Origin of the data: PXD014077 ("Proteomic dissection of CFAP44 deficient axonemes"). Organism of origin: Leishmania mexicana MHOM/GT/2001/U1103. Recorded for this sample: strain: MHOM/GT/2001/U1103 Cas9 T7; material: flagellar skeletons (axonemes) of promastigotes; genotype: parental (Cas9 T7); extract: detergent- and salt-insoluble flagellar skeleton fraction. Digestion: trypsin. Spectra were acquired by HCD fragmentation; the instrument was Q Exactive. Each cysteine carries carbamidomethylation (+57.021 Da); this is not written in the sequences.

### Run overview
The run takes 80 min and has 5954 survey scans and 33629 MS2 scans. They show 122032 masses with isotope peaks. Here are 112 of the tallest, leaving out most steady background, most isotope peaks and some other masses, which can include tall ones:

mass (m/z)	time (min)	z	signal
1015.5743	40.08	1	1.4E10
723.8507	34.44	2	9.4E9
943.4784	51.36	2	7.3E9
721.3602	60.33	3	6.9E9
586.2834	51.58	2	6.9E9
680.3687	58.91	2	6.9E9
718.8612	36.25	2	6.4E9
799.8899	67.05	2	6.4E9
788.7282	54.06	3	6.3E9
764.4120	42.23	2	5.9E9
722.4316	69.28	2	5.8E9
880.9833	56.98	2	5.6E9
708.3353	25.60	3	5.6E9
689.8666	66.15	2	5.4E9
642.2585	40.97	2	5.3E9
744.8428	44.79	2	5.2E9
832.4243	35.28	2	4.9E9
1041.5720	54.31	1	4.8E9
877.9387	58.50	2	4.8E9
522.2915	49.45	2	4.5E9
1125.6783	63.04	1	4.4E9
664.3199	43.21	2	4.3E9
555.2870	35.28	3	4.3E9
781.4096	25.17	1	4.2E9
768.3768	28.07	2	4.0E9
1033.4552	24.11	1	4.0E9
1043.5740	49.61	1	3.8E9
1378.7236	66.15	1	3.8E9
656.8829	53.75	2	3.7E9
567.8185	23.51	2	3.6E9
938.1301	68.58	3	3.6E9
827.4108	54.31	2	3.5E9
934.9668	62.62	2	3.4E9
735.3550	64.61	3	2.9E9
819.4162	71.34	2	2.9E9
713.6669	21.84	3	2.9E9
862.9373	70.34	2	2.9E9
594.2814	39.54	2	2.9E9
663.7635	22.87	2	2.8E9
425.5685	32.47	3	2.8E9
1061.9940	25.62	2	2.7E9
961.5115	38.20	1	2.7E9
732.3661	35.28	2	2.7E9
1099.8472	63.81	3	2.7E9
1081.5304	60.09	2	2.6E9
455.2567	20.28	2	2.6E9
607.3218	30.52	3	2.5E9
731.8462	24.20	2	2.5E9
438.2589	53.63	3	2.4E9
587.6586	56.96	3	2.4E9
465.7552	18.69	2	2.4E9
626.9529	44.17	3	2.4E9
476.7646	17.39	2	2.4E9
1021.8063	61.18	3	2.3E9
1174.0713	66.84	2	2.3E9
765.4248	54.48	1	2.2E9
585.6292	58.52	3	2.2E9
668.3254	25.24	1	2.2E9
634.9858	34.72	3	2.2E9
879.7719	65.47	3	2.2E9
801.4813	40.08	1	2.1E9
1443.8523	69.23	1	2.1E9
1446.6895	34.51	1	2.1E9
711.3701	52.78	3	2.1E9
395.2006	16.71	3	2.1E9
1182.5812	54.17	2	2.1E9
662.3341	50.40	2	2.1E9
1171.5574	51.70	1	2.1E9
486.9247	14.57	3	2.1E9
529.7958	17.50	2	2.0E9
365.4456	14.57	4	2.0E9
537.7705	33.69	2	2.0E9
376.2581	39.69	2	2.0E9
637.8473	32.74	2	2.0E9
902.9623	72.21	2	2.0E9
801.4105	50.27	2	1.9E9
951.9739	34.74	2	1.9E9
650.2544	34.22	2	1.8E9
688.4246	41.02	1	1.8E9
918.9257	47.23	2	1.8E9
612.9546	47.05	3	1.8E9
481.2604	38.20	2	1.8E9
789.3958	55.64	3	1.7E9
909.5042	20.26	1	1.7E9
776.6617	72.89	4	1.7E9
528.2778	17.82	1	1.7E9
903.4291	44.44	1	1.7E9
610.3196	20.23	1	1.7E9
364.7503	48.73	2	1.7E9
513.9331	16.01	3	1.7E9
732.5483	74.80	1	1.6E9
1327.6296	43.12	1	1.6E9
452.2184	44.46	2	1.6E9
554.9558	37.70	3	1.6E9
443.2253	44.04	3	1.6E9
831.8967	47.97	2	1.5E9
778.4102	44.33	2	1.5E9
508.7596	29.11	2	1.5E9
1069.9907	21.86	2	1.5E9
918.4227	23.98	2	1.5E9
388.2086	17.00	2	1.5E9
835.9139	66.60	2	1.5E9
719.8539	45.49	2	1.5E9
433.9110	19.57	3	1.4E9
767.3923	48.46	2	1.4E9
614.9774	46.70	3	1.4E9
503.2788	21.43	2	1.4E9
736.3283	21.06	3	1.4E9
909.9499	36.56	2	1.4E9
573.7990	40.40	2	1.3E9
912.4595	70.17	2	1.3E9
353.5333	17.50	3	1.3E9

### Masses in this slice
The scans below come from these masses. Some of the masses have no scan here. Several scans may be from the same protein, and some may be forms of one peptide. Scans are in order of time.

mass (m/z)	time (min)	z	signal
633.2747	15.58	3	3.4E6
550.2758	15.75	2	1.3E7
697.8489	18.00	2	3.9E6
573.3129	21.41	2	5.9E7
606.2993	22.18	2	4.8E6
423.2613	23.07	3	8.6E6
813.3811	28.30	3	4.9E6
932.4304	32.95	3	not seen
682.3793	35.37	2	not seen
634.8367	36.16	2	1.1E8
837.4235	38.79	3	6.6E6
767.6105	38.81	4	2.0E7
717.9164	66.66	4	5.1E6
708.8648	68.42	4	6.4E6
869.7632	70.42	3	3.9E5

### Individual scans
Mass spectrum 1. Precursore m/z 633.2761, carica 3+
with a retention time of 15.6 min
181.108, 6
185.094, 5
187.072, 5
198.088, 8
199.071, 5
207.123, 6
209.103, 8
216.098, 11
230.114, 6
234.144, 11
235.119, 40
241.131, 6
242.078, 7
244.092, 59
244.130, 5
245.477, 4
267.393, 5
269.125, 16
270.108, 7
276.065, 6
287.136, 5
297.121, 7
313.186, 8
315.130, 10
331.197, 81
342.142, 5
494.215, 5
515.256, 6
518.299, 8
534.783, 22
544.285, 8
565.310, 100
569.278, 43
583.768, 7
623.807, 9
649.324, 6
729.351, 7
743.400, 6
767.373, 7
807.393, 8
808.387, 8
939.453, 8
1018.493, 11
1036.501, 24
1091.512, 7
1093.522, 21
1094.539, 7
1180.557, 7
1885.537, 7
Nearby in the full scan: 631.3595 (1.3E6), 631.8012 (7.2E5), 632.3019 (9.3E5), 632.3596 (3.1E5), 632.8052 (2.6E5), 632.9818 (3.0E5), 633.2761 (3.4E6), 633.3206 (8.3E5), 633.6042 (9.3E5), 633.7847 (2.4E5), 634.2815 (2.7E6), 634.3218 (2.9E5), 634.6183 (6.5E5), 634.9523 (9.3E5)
Labelled peaks:
mz,ion
234.144,y2
331.197,y3
565.310,y5
767.373,y7
939.453,y9
1036.501,y10
1093.522,y11
1180.557,y12
244.092,b3
315.130,b4
313.186,y3-H2O
1018.493,y10-H2O
297.121,b4-H2O
216.098,a3
287.136,a4
185.094,internal-PS
187.072,internal-DA
207.123,internal-PH-CO
235.119,internal-PH
276.065,internal-CD
Putative peptide: GDAAAGCDSGPTASDPHPSK
P(correct): 0.90

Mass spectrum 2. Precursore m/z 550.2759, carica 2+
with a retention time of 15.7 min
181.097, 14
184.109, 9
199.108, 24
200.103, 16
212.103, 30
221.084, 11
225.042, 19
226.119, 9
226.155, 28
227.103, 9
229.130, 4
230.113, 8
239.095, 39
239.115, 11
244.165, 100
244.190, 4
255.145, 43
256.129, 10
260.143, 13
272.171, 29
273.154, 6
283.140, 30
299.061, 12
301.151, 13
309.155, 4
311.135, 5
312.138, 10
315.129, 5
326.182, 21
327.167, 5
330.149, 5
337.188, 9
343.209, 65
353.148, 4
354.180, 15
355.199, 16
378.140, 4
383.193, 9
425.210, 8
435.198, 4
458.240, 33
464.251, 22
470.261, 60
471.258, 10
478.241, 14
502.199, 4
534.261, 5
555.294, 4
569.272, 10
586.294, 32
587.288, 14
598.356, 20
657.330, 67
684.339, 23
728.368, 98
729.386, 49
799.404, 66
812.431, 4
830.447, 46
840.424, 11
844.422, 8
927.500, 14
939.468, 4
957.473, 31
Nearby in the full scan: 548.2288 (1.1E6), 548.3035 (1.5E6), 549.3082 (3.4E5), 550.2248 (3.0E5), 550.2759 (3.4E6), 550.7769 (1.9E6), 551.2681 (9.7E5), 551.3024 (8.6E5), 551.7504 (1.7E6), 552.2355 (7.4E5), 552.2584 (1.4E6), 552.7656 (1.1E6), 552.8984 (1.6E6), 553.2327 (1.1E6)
Labelled peaks:
mz,ion
272.171,y2
343.209,y3
458.240,y4
586.294,y5
657.330,y6
728.368,y7
799.404,y8
957.473,y10
200.103,b3
301.151,b4
255.145,y2-NH3
326.182,y3-NH3
569.272,y5-NH3
939.468,y10-H2O
283.140,b4-H2O
354.180,b5-H2O
425.210,b6-H2O
273.154,a4
212.103,internal-AGT-H2O
230.113,internal-AGT
315.129,internal-AQD
Putative peptide: AAGTAAAQDAPR
P(correct): 0.99

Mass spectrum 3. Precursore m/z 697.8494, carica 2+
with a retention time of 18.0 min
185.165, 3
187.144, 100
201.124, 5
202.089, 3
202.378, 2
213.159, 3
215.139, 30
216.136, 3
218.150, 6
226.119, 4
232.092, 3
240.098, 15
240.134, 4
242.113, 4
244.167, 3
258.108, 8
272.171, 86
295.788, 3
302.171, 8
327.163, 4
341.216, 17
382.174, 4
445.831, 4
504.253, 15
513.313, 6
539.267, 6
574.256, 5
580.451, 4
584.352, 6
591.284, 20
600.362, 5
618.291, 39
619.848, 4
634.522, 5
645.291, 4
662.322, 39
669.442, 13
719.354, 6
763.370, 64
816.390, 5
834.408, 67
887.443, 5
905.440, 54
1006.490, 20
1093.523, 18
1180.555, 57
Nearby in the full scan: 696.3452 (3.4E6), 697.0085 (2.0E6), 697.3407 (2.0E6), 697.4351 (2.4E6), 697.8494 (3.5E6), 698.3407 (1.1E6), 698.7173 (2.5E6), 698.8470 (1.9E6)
Labelled peaks:
mz,ion
504.253,y5
591.284,y6
662.322,y7
763.370,y8
834.408,y9
905.440,y10
1006.490,y11
1093.523,y12
1180.555,y13
215.139,b2
302.171,b3
574.256,y6-NH3
645.291,y7-NH3
816.390,y9-H2O
187.144,a2
201.124,internal-LS
232.092,internal-SGS
Putative peptide: TLSSTAATASGSGQR
P(correct): 0.99

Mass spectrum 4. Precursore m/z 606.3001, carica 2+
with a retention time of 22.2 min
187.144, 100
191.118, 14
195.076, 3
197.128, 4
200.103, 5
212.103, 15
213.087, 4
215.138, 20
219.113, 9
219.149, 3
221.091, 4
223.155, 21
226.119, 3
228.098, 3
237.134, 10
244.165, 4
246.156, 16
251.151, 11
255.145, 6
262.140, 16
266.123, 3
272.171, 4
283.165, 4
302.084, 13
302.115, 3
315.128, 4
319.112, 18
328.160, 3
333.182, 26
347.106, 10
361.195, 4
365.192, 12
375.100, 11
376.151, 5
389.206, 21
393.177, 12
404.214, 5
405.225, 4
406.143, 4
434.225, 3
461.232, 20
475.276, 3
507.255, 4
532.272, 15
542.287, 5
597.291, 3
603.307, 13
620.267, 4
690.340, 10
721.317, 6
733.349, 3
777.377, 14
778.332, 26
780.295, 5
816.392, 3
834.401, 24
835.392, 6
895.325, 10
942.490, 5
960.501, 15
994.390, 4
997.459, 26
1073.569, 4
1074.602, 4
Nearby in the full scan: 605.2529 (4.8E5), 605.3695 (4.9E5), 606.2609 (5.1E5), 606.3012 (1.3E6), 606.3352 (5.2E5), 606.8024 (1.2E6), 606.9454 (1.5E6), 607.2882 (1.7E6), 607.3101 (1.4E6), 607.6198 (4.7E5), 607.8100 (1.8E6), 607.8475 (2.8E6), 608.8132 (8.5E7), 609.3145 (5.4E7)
Labelled peaks:
mz,ion
262.140,y2
333.182,y3
404.214,y4
461.232,y5
532.272,y6
603.307,y7
690.340,y8
777.377,y9
834.401,y10
997.459,y11
215.138,b2
816.392,y10-H2O
197.128,b2-H2O
733.349,b8-H2O
187.144,a2
597.291,prec-H2O++
200.103,internal-AAG
221.091,internal-YG
315.128,internal-GAAD
Putative peptide: TLYGSSAAGAADK
P(correct): 0.99

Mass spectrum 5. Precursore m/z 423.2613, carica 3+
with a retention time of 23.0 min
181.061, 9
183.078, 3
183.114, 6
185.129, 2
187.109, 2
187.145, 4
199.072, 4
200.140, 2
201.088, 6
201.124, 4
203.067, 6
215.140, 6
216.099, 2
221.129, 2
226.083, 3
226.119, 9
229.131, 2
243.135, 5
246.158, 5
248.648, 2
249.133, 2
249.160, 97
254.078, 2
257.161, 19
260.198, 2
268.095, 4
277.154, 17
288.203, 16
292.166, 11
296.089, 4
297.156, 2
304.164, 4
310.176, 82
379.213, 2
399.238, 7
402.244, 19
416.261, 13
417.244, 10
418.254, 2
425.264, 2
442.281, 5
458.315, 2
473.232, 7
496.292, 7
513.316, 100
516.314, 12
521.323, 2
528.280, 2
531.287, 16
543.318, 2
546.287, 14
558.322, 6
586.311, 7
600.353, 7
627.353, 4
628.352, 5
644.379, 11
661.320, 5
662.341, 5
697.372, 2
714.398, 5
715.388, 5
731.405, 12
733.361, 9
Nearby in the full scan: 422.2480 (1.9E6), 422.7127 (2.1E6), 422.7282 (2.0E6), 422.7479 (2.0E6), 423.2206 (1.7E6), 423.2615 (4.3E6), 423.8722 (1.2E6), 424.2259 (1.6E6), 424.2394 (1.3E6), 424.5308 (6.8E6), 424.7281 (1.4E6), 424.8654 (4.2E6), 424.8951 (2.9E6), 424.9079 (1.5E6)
Labelled peaks: nothing assigned
Putative peptide: unidentified

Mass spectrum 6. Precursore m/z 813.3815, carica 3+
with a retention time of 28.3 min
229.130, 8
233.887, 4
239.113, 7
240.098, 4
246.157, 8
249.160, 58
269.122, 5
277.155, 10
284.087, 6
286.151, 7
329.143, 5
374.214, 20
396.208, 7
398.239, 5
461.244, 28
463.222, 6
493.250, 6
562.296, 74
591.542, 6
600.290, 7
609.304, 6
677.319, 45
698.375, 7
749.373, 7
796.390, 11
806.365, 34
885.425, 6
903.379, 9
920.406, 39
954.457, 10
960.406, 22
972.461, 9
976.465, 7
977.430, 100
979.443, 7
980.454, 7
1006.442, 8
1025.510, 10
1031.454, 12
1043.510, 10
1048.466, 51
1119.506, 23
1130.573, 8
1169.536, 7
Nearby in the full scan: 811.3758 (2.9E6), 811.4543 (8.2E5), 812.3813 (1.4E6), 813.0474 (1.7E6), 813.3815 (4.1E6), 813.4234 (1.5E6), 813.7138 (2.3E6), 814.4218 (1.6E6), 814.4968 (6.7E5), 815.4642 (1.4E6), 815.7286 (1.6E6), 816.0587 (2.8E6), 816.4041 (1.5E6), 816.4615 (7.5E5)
Labelled peaks:
mz,ion
246.157,y2
374.214,y4
461.244,y5
562.296,y6
677.319,y7
806.365,y8
920.406,y9
977.430,y10
1048.466,y11
1119.506,y12
277.155,b2
463.222,b4
972.461,b9
1043.510,b10
229.130,y2-NH3
903.379,y9-NH3
960.406,y10-NH3
1031.454,y11-NH3
979.443,y21-NH3++
796.390,b7-H2O
954.457,b9-H2O
1025.510,b10-H2O
249.160,a2
239.113,internal-HT
Putative peptide: LYGELHTASASTSAAGNEDTSGAAR selected as M+1
P(correct): 0.99

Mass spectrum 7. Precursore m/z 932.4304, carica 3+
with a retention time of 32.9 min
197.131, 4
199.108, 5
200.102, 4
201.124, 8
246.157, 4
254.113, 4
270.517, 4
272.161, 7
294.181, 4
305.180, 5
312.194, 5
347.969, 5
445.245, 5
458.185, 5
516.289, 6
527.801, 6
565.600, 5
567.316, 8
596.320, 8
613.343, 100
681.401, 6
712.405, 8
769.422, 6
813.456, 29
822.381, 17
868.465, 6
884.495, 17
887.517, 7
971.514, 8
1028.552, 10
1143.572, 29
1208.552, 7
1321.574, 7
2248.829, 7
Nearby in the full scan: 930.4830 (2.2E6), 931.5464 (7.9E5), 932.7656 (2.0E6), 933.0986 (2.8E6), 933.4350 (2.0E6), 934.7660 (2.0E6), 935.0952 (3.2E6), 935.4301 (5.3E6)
Labelled peaks:
mz,ion
246.157,y2
516.289,y5
613.343,y6
712.405,y7
813.456,y8
884.495,y9
971.514,y10
1028.552,y11
1143.572,y12
201.124,b2
272.161,b3
596.320,y6-NH3
197.131,internal-VP
200.102,internal-AQ
458.185,internal-PSSAD
Putative peptide: SLATQSSSSSPSSADCVDGSATVPAAQAR
P(correct): 0.90

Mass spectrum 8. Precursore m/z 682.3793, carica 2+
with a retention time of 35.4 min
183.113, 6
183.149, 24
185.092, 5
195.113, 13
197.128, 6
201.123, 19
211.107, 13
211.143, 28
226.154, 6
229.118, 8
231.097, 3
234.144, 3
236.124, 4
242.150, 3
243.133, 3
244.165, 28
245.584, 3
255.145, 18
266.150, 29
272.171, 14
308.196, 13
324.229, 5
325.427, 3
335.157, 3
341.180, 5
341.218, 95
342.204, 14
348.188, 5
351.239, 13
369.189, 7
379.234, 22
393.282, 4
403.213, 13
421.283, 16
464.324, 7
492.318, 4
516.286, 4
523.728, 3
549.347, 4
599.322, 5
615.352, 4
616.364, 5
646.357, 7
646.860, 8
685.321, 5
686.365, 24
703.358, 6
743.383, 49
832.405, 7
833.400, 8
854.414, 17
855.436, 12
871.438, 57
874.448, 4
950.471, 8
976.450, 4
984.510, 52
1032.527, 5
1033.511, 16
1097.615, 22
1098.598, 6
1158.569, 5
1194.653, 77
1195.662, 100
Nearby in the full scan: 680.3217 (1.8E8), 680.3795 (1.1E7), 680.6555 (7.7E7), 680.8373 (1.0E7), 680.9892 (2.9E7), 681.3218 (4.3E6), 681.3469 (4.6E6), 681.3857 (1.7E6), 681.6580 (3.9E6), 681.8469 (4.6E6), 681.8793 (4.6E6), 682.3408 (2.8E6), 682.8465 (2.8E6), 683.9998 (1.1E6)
Labelled peaks:
mz,ion
272.171,y2
599.322,y6
686.365,y7
743.383,y8
871.438,y9
984.510,y10
1097.615,y11
1194.653,y12
646.357,y13++
266.150,b3
379.234,b4
492.318,b5
255.145,y2-NH3
369.189,y3-NH3
854.414,y9-NH3
351.239,a4
464.324,a5
183.149,internal-PL-CO
195.113,internal-PP
211.143,internal-PL
242.150,internal-LQ
308.196,internal-PPL
324.229,internal-PLL
421.283,internal-PPLL
646.860,y13++ M+1
1195.662,y12 M+1
Putative peptide: APPLLQGSAAANPR selected as M+1
P(correct): 0.99

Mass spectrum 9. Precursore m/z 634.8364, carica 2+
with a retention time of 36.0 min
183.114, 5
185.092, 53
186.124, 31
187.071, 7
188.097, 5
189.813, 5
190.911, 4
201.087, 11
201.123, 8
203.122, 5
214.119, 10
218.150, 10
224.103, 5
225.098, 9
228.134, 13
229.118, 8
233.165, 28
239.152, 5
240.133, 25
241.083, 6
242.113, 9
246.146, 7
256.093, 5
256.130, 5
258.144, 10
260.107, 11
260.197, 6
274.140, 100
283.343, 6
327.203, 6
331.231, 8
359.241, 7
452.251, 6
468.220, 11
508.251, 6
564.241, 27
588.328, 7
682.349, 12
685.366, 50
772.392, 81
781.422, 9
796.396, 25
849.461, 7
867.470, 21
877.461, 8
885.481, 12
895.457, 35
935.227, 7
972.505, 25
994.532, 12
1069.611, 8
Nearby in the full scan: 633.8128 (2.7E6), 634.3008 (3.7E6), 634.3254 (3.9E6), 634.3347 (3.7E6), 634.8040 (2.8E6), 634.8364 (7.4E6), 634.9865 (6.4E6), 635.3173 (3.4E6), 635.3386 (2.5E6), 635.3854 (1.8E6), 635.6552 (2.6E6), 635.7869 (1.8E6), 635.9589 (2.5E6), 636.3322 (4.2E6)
Labelled peaks:
mz,ion
359.241,y3
685.366,y6
772.392,y7
885.481,y8
972.505,y9
867.470,y8-H2O
224.103,internal-GPS-H2O
242.113,internal-GPS
Putative peptide: AAGPSISPNDALR
P(correct): 0.90

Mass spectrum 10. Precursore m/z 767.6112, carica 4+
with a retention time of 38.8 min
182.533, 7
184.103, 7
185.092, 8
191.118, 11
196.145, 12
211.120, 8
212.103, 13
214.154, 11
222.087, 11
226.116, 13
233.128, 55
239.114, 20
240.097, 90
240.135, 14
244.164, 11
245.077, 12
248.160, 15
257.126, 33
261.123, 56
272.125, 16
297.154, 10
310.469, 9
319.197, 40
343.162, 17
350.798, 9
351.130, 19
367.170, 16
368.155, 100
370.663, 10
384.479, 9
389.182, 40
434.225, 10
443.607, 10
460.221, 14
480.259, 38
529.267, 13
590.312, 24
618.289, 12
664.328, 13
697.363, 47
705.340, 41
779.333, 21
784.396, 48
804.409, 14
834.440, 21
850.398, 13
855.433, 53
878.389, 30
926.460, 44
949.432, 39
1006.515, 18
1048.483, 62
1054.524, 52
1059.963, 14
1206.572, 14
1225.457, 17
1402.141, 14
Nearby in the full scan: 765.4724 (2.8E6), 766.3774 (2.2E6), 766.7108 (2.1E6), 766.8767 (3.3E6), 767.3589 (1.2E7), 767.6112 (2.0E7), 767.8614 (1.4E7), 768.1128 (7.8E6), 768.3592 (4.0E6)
Labelled peaks:
mz,ion
248.160,y2
319.197,y3
434.225,y4
590.312,y6
705.340,y7
804.409,y8
1048.483,y10
257.126,b2
239.114,b2-H2O
240.097,b2-NH3
367.170,b3-H2O
368.155,b3-NH3
480.259,b4-H2O
834.440,b8-H2O
272.125,internal-AAE
343.162,internal-GVDA
Putative peptide: QQQLPSLGHGDDVAAEDEKDEVDGVDATK selected as M+1
P(correct): 0.90

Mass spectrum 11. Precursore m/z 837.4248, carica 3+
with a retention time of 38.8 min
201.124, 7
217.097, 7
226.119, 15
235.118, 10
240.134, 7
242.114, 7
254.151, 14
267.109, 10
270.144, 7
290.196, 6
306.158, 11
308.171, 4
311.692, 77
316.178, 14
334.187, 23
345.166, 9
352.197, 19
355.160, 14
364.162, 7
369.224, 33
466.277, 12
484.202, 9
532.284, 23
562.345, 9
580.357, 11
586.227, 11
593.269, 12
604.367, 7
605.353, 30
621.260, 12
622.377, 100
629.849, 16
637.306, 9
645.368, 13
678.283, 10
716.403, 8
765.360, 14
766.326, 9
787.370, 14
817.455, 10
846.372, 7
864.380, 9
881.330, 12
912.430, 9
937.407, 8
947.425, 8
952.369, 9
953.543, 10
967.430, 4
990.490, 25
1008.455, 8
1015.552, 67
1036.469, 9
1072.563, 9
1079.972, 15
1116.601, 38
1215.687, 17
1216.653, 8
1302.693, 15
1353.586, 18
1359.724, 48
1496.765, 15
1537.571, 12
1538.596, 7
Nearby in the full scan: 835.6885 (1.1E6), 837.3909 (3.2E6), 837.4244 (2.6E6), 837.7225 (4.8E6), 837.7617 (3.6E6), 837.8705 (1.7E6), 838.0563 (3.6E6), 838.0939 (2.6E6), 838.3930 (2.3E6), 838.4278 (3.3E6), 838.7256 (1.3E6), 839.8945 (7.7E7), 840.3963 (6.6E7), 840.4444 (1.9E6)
Labelled peaks:
mz,ion
532.284,y6
645.368,y7
716.403,y8
817.455,y9
1015.552,y11
1116.601,y12
1215.687,y13
1302.693,y14
1359.724,y15
1496.765,y16
990.490,y21++
254.151,b3-H2O
240.134,internal-APA
270.144,internal-TAP
355.160,internal-PAAD
484.202,internal-PAADE
621.260,internal-PAADEH
Putative peptide: ASLSTAPAADEHGSVTPTTALGSAAAR
P(correct): 0.90
Another precursor seems to contribute: ITHPQGGMDAPYFEDNDPRPPR, charge 3, m/z 837.39; its peaks: b3 352.197, y3 369.224, y5 622.377, b10 1008.455

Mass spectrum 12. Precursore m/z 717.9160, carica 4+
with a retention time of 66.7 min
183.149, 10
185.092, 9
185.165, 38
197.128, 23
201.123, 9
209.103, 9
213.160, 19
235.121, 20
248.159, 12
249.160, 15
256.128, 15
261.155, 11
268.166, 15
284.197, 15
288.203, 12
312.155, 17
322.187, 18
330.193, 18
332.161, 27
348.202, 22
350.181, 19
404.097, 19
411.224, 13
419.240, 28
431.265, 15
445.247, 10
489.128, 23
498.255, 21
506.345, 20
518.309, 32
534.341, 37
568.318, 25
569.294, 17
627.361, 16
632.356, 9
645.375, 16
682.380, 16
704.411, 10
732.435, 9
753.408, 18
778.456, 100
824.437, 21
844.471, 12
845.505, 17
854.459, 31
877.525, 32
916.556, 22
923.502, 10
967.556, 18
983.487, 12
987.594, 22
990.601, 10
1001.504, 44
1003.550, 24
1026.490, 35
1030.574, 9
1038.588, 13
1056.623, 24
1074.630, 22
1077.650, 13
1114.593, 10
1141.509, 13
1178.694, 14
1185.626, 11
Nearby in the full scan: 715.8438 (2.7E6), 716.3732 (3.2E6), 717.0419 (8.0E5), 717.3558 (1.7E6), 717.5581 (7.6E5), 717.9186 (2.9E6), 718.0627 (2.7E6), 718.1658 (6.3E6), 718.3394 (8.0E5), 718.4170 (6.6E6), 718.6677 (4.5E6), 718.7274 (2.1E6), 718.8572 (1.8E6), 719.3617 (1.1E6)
Labelled peaks:
mz,ion
261.155,y2
431.265,y4
568.318,y5
778.456,y7
877.525,y8
990.601,y9
1077.650,y10
1178.694,y11
213.160,b2
284.197,b3
534.341,b5
732.435,b7
916.556,b9
987.594,b10
1074.630,b11
1003.550,y20-H2O++
1056.623,b11-H2O
185.165,a2
506.345,a5
256.128,internal-ASP
322.187,internal-ALH
332.161,internal-PAY
419.240,internal-ALHP
445.247,internal-PAYL
518.309,internal-PLHAV
Putative peptide: LVALHPTLAASPAYLTATSIVPLHAVNK
P(correct): 0.99
Another precursor seems to contribute: HPLPLSPSDGIAITALASYTK, charge 3, m/z 718.06; its peaks: y2 248.159, b3 348.202, y3 411.224, y4 498.255, y5 569.294, b6 645.375, y6 682.380, y7 753.408, y8 854.459, b10 1001.504, y10 1038.588, b11 1114.593, b12 1185.626

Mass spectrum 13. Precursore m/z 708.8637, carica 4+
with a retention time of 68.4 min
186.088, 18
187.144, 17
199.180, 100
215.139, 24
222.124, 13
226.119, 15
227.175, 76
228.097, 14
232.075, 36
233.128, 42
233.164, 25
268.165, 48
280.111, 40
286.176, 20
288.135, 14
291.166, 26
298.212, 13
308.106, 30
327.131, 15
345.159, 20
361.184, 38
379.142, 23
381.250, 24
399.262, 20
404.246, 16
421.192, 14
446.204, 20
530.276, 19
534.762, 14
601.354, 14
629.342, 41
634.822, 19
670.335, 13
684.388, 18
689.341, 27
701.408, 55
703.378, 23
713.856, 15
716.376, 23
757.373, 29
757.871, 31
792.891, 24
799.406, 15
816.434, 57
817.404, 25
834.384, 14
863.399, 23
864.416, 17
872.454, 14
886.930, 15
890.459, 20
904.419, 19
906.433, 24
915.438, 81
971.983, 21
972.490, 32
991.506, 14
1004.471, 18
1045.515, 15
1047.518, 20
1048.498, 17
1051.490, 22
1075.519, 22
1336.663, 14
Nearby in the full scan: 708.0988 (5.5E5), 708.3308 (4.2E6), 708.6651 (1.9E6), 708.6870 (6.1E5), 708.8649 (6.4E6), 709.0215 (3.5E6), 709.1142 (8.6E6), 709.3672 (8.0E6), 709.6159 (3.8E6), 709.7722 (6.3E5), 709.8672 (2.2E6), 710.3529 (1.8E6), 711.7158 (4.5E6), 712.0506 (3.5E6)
Labelled peaks:
mz,ion
361.184,y3
701.408,y6
816.434,y7
534.762,y9++
634.822,y11++
670.335,y12++
713.856,y13++
757.373,y14++
792.891,y15++
886.930,y17++
915.438,y18++
971.983,y19++
1045.515,y20++
227.175,b2
298.212,b3
399.262,b4
799.406,y7-NH3
1051.490,y9-NH3
906.433,y18-H2O++
381.250,b4-H2O
199.180,a2
187.144,internal-TL-CO
215.139,internal-TL
232.075,internal-AC
268.165,internal-LAT-H2O
280.111,internal-CF-CO
286.176,internal-LAT
308.106,internal-CF
345.159,internal-LAC
379.142,internal-ACF
421.192,internal-CFL
757.871,y14++ M+1
972.490,y19++ M+1
Putative peptide: LLATLACFLGSTASSASIHDDALRGER
P(correct): 0.99

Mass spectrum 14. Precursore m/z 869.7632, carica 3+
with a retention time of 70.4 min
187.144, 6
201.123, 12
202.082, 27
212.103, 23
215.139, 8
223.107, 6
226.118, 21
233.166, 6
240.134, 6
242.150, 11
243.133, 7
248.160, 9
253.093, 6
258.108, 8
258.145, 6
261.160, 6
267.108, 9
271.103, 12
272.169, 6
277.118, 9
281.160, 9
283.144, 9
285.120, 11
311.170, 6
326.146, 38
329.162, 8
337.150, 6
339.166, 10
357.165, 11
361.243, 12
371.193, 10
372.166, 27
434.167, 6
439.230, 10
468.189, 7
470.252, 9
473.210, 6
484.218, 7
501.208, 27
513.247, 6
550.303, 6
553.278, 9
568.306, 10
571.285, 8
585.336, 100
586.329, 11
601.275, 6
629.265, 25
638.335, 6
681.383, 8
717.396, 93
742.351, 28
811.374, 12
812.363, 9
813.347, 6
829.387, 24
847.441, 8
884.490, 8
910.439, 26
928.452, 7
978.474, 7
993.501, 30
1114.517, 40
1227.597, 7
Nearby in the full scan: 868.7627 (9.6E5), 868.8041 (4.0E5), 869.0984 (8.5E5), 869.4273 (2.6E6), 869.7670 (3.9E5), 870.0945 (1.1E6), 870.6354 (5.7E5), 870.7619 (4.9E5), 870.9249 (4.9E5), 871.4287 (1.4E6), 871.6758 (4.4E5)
Labelled peaks: nothing assigned
Putative peptide: unidentified

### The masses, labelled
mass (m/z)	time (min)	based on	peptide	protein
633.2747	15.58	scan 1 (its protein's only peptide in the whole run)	GDAAAGCDSGPTASDPHPSK	FAM91 C-terminal domain-containing protein (E9AP31) (rests on one peptide)
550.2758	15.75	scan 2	AAGTAAAQDAPR	Ankyrin repeat protein (E9AS64)
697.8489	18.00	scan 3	TLSSTAATASGSGQR	Ankyrin repeat protein (E9AS64)
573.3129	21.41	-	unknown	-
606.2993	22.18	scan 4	TLYGSSAAGAADK	Ankyrin repeat protein (E9AS64)
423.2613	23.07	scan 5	unknown	-
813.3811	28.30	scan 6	LYGELHTASASTSAAGNEDTSGAAR selected as M+1	Ankyrin repeat protein (E9AS64)
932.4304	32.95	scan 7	SLATQSSSSSPSSADCVDGSATVPAAQAR	Ankyrin repeat protein (E9AS64)
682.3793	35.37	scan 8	APPLLQGSAAANPR selected as M+1	Ankyrin repeat protein (E9AS64)
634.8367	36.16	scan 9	AAGPSISPNDALR	Ankyrin repeat protein (E9AS64)
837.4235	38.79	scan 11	ASLSTAPAADEHGSVTPTTALGSAAAR	Ankyrin repeat protein (E9AS64)
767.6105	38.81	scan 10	QQQLPSLGHGDDVAAEDEKDEVDGVDATK selected as M+1	Ankyrin repeat protein (E9AS64)
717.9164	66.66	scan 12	LVALHPTLAASPAYLTATSIVPLHAVNK	Ankyrin repeat protein (E9AS64)
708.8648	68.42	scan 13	LLATLACFLGSTASSASIHDDALRGER	Ankyrin repeat protein (E9AS64)
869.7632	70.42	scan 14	unknown	-

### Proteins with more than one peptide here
- Scans 2, 3, 4, 6, 7, 8, 9, 10, 11, 12 and 13: 11 peptides of Ankyrin repeat protein (LMXM_19_1130, E9AS64). These scans cover residues 673-699, 840-853, 1102-1114, 1378-1389, 1722-1750, 2004-2032, 2527-2554, 2744-2756, 4133-4147, 5171-5195 and 5606-5632 of its 5789 residues.